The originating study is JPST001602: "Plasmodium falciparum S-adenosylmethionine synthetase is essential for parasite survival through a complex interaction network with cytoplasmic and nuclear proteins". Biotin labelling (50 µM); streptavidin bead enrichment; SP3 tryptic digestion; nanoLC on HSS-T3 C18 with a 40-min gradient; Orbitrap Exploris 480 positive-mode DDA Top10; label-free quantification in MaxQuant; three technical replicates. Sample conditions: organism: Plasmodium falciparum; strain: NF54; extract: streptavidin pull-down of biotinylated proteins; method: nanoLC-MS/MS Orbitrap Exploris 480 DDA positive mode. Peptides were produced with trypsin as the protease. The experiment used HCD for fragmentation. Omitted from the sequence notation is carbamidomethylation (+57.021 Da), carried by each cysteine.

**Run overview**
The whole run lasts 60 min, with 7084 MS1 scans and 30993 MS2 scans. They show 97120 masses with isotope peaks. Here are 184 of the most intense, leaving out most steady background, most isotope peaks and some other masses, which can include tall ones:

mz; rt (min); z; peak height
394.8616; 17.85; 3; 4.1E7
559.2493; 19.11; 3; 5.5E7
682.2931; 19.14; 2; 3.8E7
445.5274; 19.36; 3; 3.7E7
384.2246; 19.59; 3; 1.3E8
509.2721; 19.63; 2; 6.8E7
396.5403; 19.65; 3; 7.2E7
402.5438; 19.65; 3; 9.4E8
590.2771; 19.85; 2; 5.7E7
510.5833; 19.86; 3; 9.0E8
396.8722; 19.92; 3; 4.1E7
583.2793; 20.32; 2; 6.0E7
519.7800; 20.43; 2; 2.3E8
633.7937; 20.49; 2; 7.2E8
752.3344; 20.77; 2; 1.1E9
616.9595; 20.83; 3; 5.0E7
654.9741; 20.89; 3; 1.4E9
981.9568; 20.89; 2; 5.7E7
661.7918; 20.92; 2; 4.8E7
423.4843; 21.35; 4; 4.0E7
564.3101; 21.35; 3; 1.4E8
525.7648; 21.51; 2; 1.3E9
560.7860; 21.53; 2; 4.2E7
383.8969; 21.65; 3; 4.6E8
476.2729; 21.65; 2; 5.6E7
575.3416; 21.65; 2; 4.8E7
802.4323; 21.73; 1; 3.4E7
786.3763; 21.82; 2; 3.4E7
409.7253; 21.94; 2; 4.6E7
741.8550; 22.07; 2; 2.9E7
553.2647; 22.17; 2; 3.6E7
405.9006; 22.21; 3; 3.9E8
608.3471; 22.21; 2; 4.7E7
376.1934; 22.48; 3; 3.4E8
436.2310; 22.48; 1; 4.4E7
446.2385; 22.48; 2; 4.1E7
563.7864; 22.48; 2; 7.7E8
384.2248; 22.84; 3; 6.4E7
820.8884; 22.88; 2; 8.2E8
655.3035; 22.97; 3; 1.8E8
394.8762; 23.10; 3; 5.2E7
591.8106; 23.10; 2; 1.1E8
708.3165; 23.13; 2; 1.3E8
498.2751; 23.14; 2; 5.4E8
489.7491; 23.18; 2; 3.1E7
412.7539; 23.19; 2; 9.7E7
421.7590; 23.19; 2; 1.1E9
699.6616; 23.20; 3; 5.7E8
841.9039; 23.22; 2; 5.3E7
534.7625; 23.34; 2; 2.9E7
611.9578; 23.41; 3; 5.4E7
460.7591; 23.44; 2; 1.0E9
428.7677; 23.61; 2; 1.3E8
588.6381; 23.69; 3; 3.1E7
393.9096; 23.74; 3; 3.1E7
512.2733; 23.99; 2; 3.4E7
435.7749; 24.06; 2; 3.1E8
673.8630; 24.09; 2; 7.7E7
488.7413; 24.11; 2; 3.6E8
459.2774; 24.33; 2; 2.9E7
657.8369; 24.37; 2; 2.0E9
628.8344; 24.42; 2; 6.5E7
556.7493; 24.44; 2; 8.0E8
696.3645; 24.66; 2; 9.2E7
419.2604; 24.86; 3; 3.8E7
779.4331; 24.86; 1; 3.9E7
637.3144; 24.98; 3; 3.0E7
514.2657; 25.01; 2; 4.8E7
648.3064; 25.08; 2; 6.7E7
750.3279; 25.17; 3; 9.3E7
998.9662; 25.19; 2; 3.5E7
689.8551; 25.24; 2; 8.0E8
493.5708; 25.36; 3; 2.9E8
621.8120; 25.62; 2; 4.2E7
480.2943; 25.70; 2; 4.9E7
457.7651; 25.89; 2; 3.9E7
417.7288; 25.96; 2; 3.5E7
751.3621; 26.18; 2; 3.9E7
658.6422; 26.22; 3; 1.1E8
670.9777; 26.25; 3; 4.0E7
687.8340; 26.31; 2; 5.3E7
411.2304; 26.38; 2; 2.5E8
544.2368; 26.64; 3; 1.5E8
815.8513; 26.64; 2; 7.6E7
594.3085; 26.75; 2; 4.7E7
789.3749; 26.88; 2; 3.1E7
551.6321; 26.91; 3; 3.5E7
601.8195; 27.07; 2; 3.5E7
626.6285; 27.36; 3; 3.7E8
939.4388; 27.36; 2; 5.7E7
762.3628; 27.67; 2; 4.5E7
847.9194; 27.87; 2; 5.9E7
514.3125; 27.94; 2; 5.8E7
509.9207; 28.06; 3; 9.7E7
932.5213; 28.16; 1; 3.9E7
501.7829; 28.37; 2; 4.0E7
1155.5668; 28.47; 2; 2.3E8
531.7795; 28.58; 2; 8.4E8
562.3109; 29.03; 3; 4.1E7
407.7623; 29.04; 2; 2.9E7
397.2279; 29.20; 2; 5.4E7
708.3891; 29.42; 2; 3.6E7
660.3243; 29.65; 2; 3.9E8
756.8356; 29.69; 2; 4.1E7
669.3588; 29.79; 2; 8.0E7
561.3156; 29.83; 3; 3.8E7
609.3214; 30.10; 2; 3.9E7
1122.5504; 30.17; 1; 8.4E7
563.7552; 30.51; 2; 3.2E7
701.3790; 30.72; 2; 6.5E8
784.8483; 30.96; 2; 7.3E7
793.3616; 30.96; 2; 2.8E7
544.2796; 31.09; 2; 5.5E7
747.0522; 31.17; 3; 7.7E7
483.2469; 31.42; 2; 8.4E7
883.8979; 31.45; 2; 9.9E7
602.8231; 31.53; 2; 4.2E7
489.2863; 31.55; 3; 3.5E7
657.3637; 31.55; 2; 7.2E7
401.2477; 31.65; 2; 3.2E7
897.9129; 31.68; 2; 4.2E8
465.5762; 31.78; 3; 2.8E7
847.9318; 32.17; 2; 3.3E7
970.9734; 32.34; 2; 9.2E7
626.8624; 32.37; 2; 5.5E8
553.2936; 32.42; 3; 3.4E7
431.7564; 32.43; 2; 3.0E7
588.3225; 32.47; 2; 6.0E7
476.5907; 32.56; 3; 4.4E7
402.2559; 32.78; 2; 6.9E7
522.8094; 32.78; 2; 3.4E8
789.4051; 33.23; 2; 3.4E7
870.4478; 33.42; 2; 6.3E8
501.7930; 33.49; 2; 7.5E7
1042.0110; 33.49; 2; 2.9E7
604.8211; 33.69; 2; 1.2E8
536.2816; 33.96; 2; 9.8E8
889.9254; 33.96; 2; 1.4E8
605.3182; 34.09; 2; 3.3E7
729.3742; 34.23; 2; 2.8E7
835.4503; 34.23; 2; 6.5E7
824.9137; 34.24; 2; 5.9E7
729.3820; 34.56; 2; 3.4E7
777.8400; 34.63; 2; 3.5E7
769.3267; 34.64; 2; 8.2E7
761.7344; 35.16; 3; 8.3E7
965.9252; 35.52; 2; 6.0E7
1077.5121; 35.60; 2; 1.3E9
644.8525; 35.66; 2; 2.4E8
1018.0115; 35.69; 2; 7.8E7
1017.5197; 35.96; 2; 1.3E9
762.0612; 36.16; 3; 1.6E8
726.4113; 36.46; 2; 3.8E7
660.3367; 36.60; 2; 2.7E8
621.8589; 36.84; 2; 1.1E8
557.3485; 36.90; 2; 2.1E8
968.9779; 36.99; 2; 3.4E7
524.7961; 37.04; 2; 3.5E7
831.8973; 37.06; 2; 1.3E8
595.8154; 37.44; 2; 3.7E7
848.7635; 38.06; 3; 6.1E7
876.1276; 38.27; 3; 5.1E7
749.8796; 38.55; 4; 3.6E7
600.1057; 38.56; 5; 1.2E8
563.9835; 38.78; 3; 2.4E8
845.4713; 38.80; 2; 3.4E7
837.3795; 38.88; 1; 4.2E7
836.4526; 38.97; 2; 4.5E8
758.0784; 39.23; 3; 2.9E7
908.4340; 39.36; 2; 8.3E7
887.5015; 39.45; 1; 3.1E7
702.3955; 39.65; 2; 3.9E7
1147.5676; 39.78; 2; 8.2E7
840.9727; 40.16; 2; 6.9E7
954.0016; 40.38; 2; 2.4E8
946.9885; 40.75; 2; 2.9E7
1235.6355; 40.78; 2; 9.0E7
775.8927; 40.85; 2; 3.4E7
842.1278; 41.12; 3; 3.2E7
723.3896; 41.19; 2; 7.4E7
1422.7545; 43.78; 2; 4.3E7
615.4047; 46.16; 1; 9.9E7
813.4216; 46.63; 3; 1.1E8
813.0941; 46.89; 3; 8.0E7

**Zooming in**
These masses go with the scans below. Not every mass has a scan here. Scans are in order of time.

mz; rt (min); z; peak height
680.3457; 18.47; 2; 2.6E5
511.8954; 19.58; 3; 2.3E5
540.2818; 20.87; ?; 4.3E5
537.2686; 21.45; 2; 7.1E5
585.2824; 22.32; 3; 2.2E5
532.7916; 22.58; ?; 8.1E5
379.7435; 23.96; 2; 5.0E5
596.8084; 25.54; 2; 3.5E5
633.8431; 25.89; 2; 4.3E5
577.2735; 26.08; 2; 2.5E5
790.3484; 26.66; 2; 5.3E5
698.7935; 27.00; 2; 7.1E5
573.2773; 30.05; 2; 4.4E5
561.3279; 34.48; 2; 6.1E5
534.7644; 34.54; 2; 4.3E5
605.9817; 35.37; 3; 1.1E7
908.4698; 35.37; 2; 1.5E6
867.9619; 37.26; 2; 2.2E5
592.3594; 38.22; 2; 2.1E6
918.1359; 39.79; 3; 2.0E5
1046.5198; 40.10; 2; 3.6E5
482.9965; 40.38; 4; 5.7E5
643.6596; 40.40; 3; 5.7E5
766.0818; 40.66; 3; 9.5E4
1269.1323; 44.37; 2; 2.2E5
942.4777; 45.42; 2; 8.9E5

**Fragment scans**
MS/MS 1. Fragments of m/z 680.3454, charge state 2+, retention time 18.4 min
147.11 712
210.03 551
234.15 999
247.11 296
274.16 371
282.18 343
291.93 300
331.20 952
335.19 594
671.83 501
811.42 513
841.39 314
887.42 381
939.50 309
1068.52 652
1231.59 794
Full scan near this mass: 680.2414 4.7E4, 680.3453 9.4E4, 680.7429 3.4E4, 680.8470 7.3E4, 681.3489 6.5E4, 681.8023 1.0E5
Ions assigned:
- y1 +K, 147.11
- y2 +S, 234.15
- y3 +T, 335.19
- y7, 811.42
- y9 +EQ, 1068.52
- y10 +Y, 1231.59
- b2-H2O, 274.16
- parent-NH3++, 671.83
Match: KYEQYELATSK
Confidence: very high
Lower-ranked matches: -

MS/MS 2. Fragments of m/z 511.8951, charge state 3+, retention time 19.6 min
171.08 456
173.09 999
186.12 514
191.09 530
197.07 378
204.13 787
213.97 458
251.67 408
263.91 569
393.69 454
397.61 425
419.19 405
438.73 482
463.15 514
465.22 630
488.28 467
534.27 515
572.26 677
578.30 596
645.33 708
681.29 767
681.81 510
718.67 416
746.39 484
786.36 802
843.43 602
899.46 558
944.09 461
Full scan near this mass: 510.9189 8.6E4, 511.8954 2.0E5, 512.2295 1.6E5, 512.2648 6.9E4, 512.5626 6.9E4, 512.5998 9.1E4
Ions assigned:
- y2 +GK, 204.13
- y5 +GCI, 534.27
- y7 +HD, 786.36
- y7++, 393.69
- y8 +I, 899.46
- y10++ +ED, 572.26
- y12++ +SM, 681.29
- b2 +AT, 173.09
- y2-H2O, 186.12
- int(SMED), 463.15
Match: ATSMEDIHDGCIGK
Confidence: high
Lower-ranked matches: -

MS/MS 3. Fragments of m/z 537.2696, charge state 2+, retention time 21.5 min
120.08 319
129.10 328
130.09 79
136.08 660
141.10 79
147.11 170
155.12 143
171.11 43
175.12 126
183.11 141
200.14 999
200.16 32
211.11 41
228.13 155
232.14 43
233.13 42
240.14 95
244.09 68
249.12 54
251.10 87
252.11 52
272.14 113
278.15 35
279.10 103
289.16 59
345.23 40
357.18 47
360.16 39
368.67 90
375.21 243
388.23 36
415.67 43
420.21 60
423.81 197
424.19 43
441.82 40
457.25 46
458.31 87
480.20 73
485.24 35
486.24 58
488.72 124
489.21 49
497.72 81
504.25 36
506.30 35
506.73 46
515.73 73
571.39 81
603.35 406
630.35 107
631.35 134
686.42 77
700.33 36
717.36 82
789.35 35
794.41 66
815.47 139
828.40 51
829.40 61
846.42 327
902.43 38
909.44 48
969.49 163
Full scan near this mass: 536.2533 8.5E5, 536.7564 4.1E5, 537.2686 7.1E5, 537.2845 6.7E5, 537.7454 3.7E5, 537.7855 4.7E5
Ions assigned:
- y1 +K, 147.11
- y2 +M, 278.15
- y3 +P, 375.21
- y4 +E, 504.25
- y6 +NV, 717.36
- b2 +NL, 228.13
- b3 +E, 357.18
- y1-H2O, 129.10
- y1-NH3, 130.09
- y4-H2O, 486.24
- y6-NH3, 700.33
- y7-H2O, 828.40
- b2-NH3, 211.11
- a2, 200.14
Match: NLENVEPMK
Confidence: very high
Lower-ranked matches: -

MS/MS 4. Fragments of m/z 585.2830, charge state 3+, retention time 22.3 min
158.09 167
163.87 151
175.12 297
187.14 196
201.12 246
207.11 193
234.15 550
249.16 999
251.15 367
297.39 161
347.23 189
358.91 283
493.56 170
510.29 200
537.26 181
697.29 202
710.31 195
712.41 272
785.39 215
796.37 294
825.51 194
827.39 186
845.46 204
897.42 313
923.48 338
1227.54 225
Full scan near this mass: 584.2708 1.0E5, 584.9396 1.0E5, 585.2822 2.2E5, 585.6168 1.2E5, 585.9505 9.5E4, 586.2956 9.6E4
Ions assigned:
- y2 +SK, 234.15
- y3 +I, 347.23
- y4 +Y, 510.29
- y10, 1227.54
- b6, 785.39
- a2, 249.16
Match: YILHEEENDTYISK
Confidence: high
Lower-ranked matches: -

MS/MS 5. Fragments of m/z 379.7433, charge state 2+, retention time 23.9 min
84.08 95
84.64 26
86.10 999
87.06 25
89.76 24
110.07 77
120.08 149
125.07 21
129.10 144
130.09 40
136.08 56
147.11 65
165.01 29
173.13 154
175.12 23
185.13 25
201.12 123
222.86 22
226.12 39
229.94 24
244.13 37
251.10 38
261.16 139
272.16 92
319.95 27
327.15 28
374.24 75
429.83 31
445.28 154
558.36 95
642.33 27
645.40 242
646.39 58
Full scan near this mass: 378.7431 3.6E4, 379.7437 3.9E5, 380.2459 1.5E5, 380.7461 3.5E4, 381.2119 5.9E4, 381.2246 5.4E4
Ions assigned:
- y1 +K, 147.11
- y2 +N, 261.16
- y3 +L, 374.24
- y4 +A, 445.28
- y5 +I, 558.36
- y6 +S, 645.40
- b2 +IS, 201.12
- y1-H2O, 129.10
- y1-NH3, 130.09
- y2-NH3, 244.13
- a2, 173.13
- int(SIA), 272.16
- immonium K-NH3, 84.08
- immonium L/I, 86.10
- immonium N, 87.06
Match: ISIALNK
Confidence: very high
Lower-ranked matches: -

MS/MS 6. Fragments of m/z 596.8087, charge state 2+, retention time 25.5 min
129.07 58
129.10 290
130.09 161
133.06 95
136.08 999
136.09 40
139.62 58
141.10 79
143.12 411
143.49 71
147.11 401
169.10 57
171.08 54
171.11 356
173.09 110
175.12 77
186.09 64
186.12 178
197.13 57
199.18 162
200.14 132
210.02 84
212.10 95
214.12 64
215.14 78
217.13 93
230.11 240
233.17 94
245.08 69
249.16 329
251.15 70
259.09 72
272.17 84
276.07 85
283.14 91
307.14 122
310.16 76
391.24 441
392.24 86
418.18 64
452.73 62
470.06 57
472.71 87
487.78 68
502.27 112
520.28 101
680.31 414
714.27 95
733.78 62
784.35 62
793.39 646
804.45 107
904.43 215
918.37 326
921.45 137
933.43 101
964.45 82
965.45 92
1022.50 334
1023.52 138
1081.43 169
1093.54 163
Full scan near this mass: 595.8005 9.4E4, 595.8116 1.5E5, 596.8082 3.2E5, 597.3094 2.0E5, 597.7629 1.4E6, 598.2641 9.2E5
Ions assigned:
- y1 +K, 147.11
- y3 +PF, 391.24
- y4 +E, 520.28
- y5 +C, 680.31
- y6 +L, 793.39
- y7 +Q, 921.45
- y8 +T, 1022.50
- y9 +A, 1093.54
- b2 +VA, 171.11
- b3 +T, 272.17
- y1-H2O, 129.10
- y1-NH3, 130.09
- y4-H2O, 502.27
- y7-NH3, 904.43
- a2, 143.12
- int(AT), 173.09
- int(TQ-H2O), 212.10
- int(TQ), 230.11
Match: VATQLCEPFK
Confidence: very high
Lower-ranked matches: -

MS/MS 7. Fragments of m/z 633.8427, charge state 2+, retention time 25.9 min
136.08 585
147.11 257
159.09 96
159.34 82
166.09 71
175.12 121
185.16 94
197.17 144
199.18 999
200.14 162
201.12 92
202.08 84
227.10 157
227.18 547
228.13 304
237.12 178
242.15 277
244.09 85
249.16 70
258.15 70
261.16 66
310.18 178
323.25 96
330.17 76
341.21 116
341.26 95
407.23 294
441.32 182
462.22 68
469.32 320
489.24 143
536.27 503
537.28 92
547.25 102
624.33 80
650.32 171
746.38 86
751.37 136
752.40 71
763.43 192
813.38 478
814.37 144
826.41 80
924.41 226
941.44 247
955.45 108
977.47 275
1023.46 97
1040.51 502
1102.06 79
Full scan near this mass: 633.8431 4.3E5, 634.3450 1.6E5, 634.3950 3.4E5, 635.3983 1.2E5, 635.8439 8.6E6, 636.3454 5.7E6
Ions assigned:
- y1 +K, 147.11
- y2 +Y, 310.18
- y4 +PE, 536.27
- y5 +N, 650.32
- y6 +Y, 813.38
- y7 +Q, 941.44
- y8 +V, 1040.51
- b2 +LI, 227.18
- y7-NH3, 924.41
- y7-H2O++, 462.22
- a2, 199.18
- int(VQ-CO), 200.14
- int(PE), 227.10
- int(VQ), 228.13
- immonium Y, 136.08
Match: LIVQYNPEYK
Confidence: very high
Lower-ranked matches: -

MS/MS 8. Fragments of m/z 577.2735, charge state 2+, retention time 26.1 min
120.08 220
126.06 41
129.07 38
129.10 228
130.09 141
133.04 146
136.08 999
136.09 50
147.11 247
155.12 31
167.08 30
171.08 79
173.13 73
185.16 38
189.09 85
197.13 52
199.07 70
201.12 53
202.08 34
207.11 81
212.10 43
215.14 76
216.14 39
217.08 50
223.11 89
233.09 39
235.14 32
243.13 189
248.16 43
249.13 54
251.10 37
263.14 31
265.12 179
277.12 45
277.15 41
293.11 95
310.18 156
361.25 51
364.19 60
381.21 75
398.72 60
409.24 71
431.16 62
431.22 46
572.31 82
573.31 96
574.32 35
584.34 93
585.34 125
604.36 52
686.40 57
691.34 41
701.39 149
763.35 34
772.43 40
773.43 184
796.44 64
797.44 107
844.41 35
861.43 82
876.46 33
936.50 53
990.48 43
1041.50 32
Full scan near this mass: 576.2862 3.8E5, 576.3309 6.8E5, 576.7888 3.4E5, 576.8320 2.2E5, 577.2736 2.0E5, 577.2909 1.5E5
Ions assigned:
- y1 +K, 147.11
- y2 +T, 248.16
- y3 +L, 361.25
- y5 +GW, 604.36
- y6 +P, 701.39
- y7 +C, 861.43
- y7++, 431.22
- y8 +E, 990.48
- b2 +YE, 293.11
- y1-H2O, 129.10
- y1-NH3, 130.09
- y7-NH3, 844.41
- a2, 265.12
- immonium C(cam), 133.04
- immonium Y, 136.08
Match: YECPGWLTK
Confidence: very high
Lower-ranked matches: -

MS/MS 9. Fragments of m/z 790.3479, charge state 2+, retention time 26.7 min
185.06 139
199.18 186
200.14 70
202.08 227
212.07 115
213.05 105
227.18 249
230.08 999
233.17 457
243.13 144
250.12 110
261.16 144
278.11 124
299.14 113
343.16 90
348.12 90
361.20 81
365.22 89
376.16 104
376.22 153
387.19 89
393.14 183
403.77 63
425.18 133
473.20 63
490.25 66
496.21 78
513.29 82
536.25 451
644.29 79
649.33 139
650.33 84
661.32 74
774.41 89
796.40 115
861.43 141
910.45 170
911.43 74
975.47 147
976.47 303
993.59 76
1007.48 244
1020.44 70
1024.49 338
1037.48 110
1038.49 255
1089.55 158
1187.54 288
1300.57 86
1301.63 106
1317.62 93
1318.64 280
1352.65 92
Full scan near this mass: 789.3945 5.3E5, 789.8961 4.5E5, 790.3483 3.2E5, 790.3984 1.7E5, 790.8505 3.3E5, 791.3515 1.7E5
Ions assigned:
- y3 +TQK, 376.22
- y4 +C, 536.25
- y5 +I, 649.33
- y6 +F, 796.40
- y7 +N, 910.45
- y8 +N, 1024.49
- y9 +Y, 1187.54
- b2 +DN, 230.08
- b3 +Y, 393.14
- y8-NH3, 1007.48
- b2-H2O, 212.07
- b2-NH3, 213.05
- a2, 202.08
- int(FI-CO), 233.17
- int(NY-CO), 250.12
- int(FI), 261.16
- int(NY), 278.11
- int(NNF), 376.16
Match: DNYYNNFICTQK
Confidence: very high
Lower-ranked matches: -

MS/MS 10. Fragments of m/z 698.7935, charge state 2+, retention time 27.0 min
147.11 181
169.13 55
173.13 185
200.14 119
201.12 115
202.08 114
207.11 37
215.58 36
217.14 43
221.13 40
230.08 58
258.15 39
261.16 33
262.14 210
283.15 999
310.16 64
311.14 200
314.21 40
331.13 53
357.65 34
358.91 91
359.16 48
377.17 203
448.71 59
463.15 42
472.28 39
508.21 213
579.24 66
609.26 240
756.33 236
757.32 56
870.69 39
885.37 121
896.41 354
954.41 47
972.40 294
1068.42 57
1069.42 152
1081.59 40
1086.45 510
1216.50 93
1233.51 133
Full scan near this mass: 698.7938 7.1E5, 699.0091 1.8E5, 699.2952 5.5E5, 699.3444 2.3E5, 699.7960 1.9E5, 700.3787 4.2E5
Ions assigned:
- y1 +K, 147.11
- y2 +D, 262.14
- y3 +D, 377.17
- y4 +M, 508.21
- y5 +T, 609.26
- y6 +F, 756.33
- y7 +E, 885.37
- y8 +S, 972.40
- y9 +N, 1086.45
- y10 +F, 1233.51
- b2 +YF, 311.14
- y3-H2O, 359.16
- y9-H2O, 1068.42
- y9-NH3, 1069.42
- y10-NH3, 1216.50
- a2, 283.15
- int(NS), 202.08
- int(NSE), 331.13
- int(TMDD), 463.15
Match: YFNSEFTMDDK
Confidence: very high
Lower-ranked matches: -

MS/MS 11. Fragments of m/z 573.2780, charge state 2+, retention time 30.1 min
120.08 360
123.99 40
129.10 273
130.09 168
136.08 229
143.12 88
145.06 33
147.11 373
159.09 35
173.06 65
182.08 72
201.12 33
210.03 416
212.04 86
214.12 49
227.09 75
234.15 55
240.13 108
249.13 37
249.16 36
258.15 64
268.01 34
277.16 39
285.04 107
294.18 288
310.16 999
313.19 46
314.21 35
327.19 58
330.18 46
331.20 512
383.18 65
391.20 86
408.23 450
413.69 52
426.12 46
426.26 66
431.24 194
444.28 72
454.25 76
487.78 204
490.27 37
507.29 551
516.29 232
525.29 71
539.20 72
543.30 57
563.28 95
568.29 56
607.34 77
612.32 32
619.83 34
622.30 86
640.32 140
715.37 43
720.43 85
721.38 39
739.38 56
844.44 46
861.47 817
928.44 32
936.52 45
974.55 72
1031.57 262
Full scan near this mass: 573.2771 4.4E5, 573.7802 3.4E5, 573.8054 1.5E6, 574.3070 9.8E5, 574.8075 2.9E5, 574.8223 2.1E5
Ions assigned: no assignments
Match: no confident match

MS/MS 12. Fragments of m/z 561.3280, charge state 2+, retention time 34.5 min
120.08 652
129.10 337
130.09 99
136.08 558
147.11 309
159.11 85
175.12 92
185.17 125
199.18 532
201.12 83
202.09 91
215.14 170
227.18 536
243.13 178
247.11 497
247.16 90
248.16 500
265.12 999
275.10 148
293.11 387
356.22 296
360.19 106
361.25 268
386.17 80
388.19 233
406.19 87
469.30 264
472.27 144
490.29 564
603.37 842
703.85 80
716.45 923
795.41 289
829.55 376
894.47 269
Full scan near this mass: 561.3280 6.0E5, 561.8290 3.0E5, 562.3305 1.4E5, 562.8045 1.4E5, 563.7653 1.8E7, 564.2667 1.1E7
Ions assigned:
- y1 +K, 147.11
- y2 +T, 248.16
- y3 +I, 361.25
- y4 +E, 490.29
- y5 +I, 603.37
- y6 +L, 716.45
- y7 +I, 829.55
- b2 +EY, 293.11
- b3 +I, 406.19
- y1-H2O, 129.10
- y1-NH3, 130.09
- y4-H2O, 472.27
- b2-H2O, 275.10
- b3-H2O, 388.19
- a2, 265.12
- int(IL-CO), 199.18
- int(IT), 215.14
- int(IL), 227.18
- int(IE), 243.13
- int(LIE), 356.22
- int(ILIE), 469.30
- immonium Y, 136.08
Match: EYILIEITK
Confidence: very high
Lower-ranked matches: -

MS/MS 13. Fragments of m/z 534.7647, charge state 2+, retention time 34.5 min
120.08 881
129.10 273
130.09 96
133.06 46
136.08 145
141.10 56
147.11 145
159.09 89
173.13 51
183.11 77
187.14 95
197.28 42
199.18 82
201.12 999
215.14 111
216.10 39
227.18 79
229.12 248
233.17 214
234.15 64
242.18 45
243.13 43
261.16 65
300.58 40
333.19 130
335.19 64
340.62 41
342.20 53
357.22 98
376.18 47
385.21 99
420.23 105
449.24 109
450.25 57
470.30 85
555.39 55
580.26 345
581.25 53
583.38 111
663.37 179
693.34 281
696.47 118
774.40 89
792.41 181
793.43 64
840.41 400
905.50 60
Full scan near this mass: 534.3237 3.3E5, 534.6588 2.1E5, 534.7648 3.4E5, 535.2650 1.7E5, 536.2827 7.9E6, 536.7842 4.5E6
Ions assigned:
- y1 +K, 147.11
- y2 +W, 333.19
- y3 +S, 420.23
- y4 +C, 580.26
- y5 +I, 693.34
- y6 +F, 840.41
- b2 +DL, 229.12
- b3 +F, 376.18
- y1-H2O, 129.10
- y1-NH3, 130.09
- a2, 201.12
- int(LF-CO), 233.17
- int(LF), 261.16
- immonium F, 120.08
- immonium W, 159.09
Match: DLFICSWK
Confidence: very high
Lower-ranked matches: -

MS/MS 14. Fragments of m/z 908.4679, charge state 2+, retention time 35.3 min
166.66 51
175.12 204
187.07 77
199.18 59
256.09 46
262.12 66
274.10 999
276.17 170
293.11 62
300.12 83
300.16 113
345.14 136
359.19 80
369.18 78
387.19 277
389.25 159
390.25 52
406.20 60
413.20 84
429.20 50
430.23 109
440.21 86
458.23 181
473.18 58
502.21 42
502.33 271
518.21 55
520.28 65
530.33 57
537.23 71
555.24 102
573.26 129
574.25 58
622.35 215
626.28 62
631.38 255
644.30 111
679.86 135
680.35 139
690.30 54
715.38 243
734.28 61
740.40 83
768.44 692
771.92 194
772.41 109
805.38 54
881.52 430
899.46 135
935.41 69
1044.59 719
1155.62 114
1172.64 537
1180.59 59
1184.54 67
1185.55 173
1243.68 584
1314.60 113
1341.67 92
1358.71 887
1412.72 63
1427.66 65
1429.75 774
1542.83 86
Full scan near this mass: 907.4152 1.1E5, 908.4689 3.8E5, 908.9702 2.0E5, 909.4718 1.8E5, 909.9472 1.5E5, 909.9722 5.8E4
Ions assigned:
- y1 +R, 175.12
- y2 +T, 276.17
- y3 +L, 389.25
- y4 +L, 502.33
- y5 +E, 631.38
- y6 +H, 768.44
- y7 +L, 881.52
- y8 +Y, 1044.59
- y9 +Q, 1172.64
- y10 +A, 1243.68
- y10++, 622.35
- y11 +D, 1358.71
- y11++, 679.86
- y12 +A, 1429.75
- y12++, 715.38
- y13 +L, 1542.83
- y13++, 771.92
- b3 +SGE, 274.10
- b4 +L, 387.19
- b5 +A, 458.23
- b6 +D, 573.26
- b7 +A, 644.30
- b9 +QY, 935.41
- b11 +LH, 1185.55
- b12 +E, 1314.60
- y9-NH3, 1155.62
- y11-NH3, 1341.67
- y12-NH3, 1412.72
- b3-H2O, 256.09
- b4-H2O, 369.18
- b5-H2O, 440.21
- b6-H2O, 555.24
- b7-H2O, 626.28
- a4, 359.19
- a5, 430.23
- parent-H2O++, 899.46
- int(GE), 187.07
- int(GEL), 300.16
- int(ELAD), 429.20
- y11++ isotope, 680.35
Match: SGELADAQYLHELLTR
Confidence: very high
Lower-ranked matches: -

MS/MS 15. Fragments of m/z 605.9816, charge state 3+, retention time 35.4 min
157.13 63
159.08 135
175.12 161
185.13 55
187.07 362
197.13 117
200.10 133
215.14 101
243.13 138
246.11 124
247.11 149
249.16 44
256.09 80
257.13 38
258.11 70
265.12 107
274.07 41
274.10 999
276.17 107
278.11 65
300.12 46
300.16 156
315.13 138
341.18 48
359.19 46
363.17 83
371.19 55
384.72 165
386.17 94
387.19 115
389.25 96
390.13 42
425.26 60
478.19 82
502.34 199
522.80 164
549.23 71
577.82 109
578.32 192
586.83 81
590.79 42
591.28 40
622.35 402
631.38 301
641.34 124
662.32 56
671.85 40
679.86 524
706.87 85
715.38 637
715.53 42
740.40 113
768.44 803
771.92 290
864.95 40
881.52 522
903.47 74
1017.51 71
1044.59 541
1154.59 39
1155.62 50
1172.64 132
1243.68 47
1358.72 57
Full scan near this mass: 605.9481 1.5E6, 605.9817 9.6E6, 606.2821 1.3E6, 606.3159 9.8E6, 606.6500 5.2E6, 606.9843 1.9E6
The same neutral mass as scan 14, at another charge and at about the same time. Recurring here: scan 14's y8, y9, y10, y10++, y11, y11++, y12++ and y13++.
Ions assigned:
- y1 +R, 175.12
- y2 +T, 276.17
- y3 +L, 389.25
- y4 +L, 502.34
- y5 +E, 631.38
- y6 +H, 768.44
- y6++, 384.72
- y7 +L, 881.52
- y8 +Y, 1044.59
- y8++, 522.80
- y9 +Q, 1172.64
- y9++, 586.83
- y10 +A, 1243.68
- y10++, 622.35
- y11 +D, 1358.72
- y11++, 679.86
- y12++ +A, 715.38
- y13++ +L, 771.92
- y15++ +GE, 864.95
- b3 +SGE, 274.10
- b4 +L, 387.19
- y9-NH3, 1155.62
- y9-H2O++, 577.82
- y9-NH3++, 578.32
- b3-H2O, 256.09
- a3, 246.11
- int(LA-CO), 157.13
- int(GE-CO), 159.08
- int(LA), 185.13
- int(GE), 187.07
- int(LT-H2O), 197.13
- int(AQ), 200.10
- int(LT), 215.14
- int(EL), 243.13
- int(ADA), 258.11
- int(GEL), 300.16
- int(DAQ), 315.13
- int(AQY), 363.17
- int(GELA), 371.19
- int(ADAQ), 386.17
- int(DAQY), 478.19
Match: SGELADAQYLHELLTR
Confidence: very high
Lower-ranked matches: -

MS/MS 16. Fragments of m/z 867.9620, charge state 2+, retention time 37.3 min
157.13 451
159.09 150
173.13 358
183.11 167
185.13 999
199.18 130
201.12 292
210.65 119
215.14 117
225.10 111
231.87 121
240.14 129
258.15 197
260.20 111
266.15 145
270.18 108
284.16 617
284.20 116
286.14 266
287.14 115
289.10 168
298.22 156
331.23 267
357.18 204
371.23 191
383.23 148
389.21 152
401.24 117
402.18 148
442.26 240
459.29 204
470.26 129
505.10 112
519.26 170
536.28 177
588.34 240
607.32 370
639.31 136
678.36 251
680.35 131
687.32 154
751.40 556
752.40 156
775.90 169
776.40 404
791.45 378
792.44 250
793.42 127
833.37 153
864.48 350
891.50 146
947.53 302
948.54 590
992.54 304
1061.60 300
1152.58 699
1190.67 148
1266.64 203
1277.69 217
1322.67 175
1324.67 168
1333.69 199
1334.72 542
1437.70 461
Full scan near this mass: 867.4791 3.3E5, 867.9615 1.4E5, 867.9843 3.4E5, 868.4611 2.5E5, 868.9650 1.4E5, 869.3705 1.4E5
Ions assigned:
- y2 +IK, 260.20
- y3 +A, 331.23
- y4 +Q, 459.29
- y5 +E, 588.34
- y6 +Y, 751.40
- y7 +L, 864.48
- y8 +Q, 992.54
- y9 +C, 1152.58
- y11 +GI, 1322.67
- y12 +N(+0.98), 1437.70
- y13++ +L, 775.90
- b2 +LA, 185.13
- b3 +L, 298.22
- b5 +N(+0.98)G, 470.26
- y4-NH3, 442.26
- a2, 157.13
- int(LN(+0.98)G), 286.14
- int(ALN(+0.98)G), 357.18
- int(ICQ), 402.18
Match: LALN(+0.98)GICQLYEQAIK
Confidence: very high
Lower-ranked matches: -

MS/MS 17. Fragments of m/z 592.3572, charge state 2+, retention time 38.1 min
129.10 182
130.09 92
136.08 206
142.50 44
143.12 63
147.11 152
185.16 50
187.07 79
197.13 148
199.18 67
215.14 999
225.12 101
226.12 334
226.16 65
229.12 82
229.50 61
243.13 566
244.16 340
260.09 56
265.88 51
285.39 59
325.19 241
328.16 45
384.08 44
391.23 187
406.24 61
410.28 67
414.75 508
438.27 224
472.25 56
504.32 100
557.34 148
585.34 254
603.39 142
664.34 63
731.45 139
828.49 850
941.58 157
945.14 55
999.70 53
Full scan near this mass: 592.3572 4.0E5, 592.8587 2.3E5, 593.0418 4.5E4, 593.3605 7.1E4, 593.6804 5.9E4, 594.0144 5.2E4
Ions assigned:
- y1 +K, 147.11
- y2 +P, 244.16
- y3 +F, 391.23
- y4 +L, 504.32
- y5 +V, 603.39
- y6 +Q, 731.45
- y7 +P, 828.49
- y7++, 414.75
- y8 +L, 941.58
- b2 +EI, 243.13
- y1-H2O, 129.10
- y1-NH3, 130.09
- y2-H2O, 226.16
- y7-NH3++, 406.24
- b2-H2O, 225.12
- a2, 215.14
- int(PQ), 226.12
- int(PQV), 325.19
- int(LPQV), 438.27
- int(PQVLF), 585.34
Match: EILPQVLFPK
Confidence: very high
Lower-ranked matches: -

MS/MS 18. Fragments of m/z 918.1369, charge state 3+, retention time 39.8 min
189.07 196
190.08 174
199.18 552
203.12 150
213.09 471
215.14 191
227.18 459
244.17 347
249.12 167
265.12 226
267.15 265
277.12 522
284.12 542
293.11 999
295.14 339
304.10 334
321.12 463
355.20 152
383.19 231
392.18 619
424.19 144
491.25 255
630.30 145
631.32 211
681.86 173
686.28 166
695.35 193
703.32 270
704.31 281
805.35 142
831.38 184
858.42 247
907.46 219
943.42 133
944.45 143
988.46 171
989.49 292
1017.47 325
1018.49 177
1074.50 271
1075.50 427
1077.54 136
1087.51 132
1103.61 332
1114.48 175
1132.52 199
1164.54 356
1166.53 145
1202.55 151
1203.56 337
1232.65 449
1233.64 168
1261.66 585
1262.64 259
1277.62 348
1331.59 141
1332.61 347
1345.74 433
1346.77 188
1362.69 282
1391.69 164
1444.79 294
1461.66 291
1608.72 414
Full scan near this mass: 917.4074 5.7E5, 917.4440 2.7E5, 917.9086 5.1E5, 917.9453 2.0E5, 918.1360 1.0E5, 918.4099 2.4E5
Ions assigned:
- y7, 907.46
- y9 +GI, 1077.54
- y11 +PS, 1261.66
- y11++, 631.32
- y12 +T, 1362.69
- y12++, 681.86
- b9, 1017.47
- b10 +F, 1164.54
- b11 +L, 1277.62
- b11-H2O++, 630.30
- b16-NH3++, 858.42
Match: RIDFSPN(+0.98)GEFLITPSGIQFEQVEK
Confidence: low
Lower-ranked matches: -

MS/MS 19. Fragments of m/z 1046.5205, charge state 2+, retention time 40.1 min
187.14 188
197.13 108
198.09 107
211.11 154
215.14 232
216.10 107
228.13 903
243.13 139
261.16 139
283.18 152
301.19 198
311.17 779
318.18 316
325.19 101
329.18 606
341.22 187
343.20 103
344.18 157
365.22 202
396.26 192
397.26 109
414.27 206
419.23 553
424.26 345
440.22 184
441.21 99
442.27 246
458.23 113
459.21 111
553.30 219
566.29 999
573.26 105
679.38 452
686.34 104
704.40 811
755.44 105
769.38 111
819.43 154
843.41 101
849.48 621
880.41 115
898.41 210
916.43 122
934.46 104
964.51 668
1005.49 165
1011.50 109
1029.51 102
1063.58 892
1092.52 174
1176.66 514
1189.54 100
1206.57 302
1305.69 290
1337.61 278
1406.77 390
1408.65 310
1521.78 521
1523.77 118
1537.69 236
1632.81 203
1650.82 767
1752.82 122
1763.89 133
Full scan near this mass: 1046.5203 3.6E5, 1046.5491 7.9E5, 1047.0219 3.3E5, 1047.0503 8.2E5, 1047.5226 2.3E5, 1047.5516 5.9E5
Ions assigned:
- y3 +AFK, 365.22
- y6 +PLE, 704.40
- y7 +D, 819.43
- y8 +D, 934.46
- y9 +A, 1005.49
- y10 +S, 1092.52
- y11 +N, 1206.57
- y12 +M, 1337.61
- y13 +A, 1408.65
- y14 +E, 1537.69
- b2 +VQ, 228.13
- b3 +L, 341.22
- b4 +T, 442.27
- b7 +LEA, 755.44
- y11-NH3, 1189.54
- b2-NH3, 211.11
- b4-H2O, 424.26
- a4, 414.27
- int(QLT-H2O), 325.19
- int(QLT), 343.20
- int(TLE), 344.18
Match: VQLTLEAMNSADDPLEAFK
Confidence: very high
Lower-ranked matches: -

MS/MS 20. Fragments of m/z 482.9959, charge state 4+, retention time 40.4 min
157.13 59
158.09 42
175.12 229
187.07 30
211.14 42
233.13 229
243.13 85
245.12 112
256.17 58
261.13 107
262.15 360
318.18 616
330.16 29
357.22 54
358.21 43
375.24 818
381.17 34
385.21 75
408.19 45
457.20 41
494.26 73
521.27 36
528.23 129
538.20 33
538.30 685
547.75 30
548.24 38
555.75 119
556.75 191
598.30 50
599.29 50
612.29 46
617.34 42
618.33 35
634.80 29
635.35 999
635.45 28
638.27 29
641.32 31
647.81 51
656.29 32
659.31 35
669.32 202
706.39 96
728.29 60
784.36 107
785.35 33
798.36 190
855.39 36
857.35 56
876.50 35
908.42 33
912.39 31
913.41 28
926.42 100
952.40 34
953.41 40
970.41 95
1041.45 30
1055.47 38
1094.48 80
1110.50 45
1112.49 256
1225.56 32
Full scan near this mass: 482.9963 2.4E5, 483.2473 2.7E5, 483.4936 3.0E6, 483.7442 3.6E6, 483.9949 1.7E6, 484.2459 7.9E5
Ions assigned:
- y1 +R, 175.12
- y2 +S, 262.15
- y3 +I, 375.24
- y5 +LM(+15.99), 635.35
- y5++, 318.18
- b10, 1094.48
- y1-NH3, 158.09
- y2-NH3, 245.12
- y3-H2O, 357.22
- y3-NH3, 358.21
- y5-H2O, 617.34
- y5-NH3, 618.33
- int(LM(+15.99)), 261.13
Match: FGANFTNLDNSLLM(+15.99)ISR
Confidence: high
Lower-ranked matches: -

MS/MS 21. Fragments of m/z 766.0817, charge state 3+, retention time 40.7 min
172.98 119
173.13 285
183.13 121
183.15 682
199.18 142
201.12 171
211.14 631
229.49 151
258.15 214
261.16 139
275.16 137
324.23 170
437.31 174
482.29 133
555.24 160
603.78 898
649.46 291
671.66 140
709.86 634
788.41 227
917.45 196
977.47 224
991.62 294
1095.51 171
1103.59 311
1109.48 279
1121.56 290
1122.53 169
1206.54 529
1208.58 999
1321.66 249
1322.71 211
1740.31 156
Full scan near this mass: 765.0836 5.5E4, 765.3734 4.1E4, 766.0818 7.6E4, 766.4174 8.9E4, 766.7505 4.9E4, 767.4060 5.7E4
Ions assigned:
- y9, 1109.48
- y9++, 555.24
- y10 +P, 1206.54
- y10++, 603.78
- b2 +IP, 211.14
- b3 +L, 324.23
- b4 +I, 437.31
- b6 +IV, 649.46
- b9 +LND, 991.62
- a2, 183.15
Match: IPLIIVLNDVPPTDEYYGHK
Confidence: high
Lower-ranked matches: -

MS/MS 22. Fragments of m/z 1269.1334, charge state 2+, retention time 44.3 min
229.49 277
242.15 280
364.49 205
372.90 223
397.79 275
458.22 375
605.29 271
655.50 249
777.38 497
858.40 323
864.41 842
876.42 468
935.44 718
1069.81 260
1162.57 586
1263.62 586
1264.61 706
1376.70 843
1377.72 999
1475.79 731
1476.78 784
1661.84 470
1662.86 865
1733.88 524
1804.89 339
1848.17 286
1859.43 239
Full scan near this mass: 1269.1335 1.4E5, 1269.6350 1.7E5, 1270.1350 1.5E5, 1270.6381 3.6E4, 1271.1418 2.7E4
Ions assigned:
- y7, 777.38
- y8 +S, 864.41
- y9 +A, 935.44
- y11 +NI, 1162.57
- y12 +T, 1263.62
- y13 +I, 1376.70
- y14 +V, 1475.79
- y15 +W, 1661.84
- b4, 458.22
- b5 +F, 605.29
- b8 +EAA, 876.42
- b8-H2O, 858.40
- int(LQ), 242.15
- y12 isotope, 1264.61
- y14 isotope, 1476.78
Match: TDLQFEAAWVITNIASGSQEQTK
Confidence: high
Lower-ranked matches: -

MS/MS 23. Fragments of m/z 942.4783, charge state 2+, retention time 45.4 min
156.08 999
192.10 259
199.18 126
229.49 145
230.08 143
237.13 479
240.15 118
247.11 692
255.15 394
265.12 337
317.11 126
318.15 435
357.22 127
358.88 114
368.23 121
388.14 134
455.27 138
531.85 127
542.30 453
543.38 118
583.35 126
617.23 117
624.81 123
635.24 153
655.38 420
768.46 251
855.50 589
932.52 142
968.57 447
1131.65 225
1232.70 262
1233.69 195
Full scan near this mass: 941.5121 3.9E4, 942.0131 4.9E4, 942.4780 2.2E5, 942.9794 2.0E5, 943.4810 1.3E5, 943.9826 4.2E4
Ions assigned:
- y1 +H, 156.08
- y2 +V, 255.15
- y3 +L, 368.23
- y4 +S, 455.27
- y5 +S, 542.30
- y6 +I, 655.38
- y7 +I, 768.46
- y8 +S, 855.50
- y9 +L, 968.57
- y10 +Y, 1131.65
- y11 +T, 1232.70
- b2 +YT, 265.12
- b2-H2O, 247.11
- b3-H2O, 318.15
- b6-NH3, 635.24
- a2, 237.13
- int(SND), 317.11
Match: YTASNDTYLSIISSLVH
Confidence: very high
Lower-ranked matches: -

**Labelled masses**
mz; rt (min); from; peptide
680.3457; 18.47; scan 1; KYEQYELATSK
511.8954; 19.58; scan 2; ATSMEDIHDGCIGK
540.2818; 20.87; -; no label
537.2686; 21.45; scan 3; NLENVEPMK
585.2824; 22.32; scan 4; YILHEEENDTYISK
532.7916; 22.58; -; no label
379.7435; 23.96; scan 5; ISIALNK
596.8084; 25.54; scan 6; VATQLCEPFK
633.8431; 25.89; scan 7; LIVQYNPEYK
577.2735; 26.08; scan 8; YECPGWLTK
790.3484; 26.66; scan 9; DNYYNNFICTQK
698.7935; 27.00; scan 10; YFNSEFTMDDK
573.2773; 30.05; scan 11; no label
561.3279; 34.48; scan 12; EYILIEITK
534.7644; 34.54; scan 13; DLFICSWK
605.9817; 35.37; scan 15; SGELADAQYLHELLTR
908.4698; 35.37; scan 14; SGELADAQYLHELLTR
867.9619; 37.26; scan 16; LALN(+0.98)GICQLYEQAIK
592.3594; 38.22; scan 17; EILPQVLFPK
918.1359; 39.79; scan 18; RIDFSPN(+0.98)GEFLITPSGIQFEQVEK (only a guess)
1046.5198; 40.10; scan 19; VQLTLEAMNSADDPLEAFK
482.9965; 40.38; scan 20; FGANFTNLDNSLLM(+15.99)ISR
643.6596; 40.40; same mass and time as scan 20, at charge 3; FGANFTNLDNSLLM(+15.99)ISR
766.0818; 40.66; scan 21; IPLIIVLNDVPPTDEYYGHK
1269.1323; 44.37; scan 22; TDLQFEAAWVITNIASGSQEQTK
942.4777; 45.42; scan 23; YTASNDTYLSIISSLVH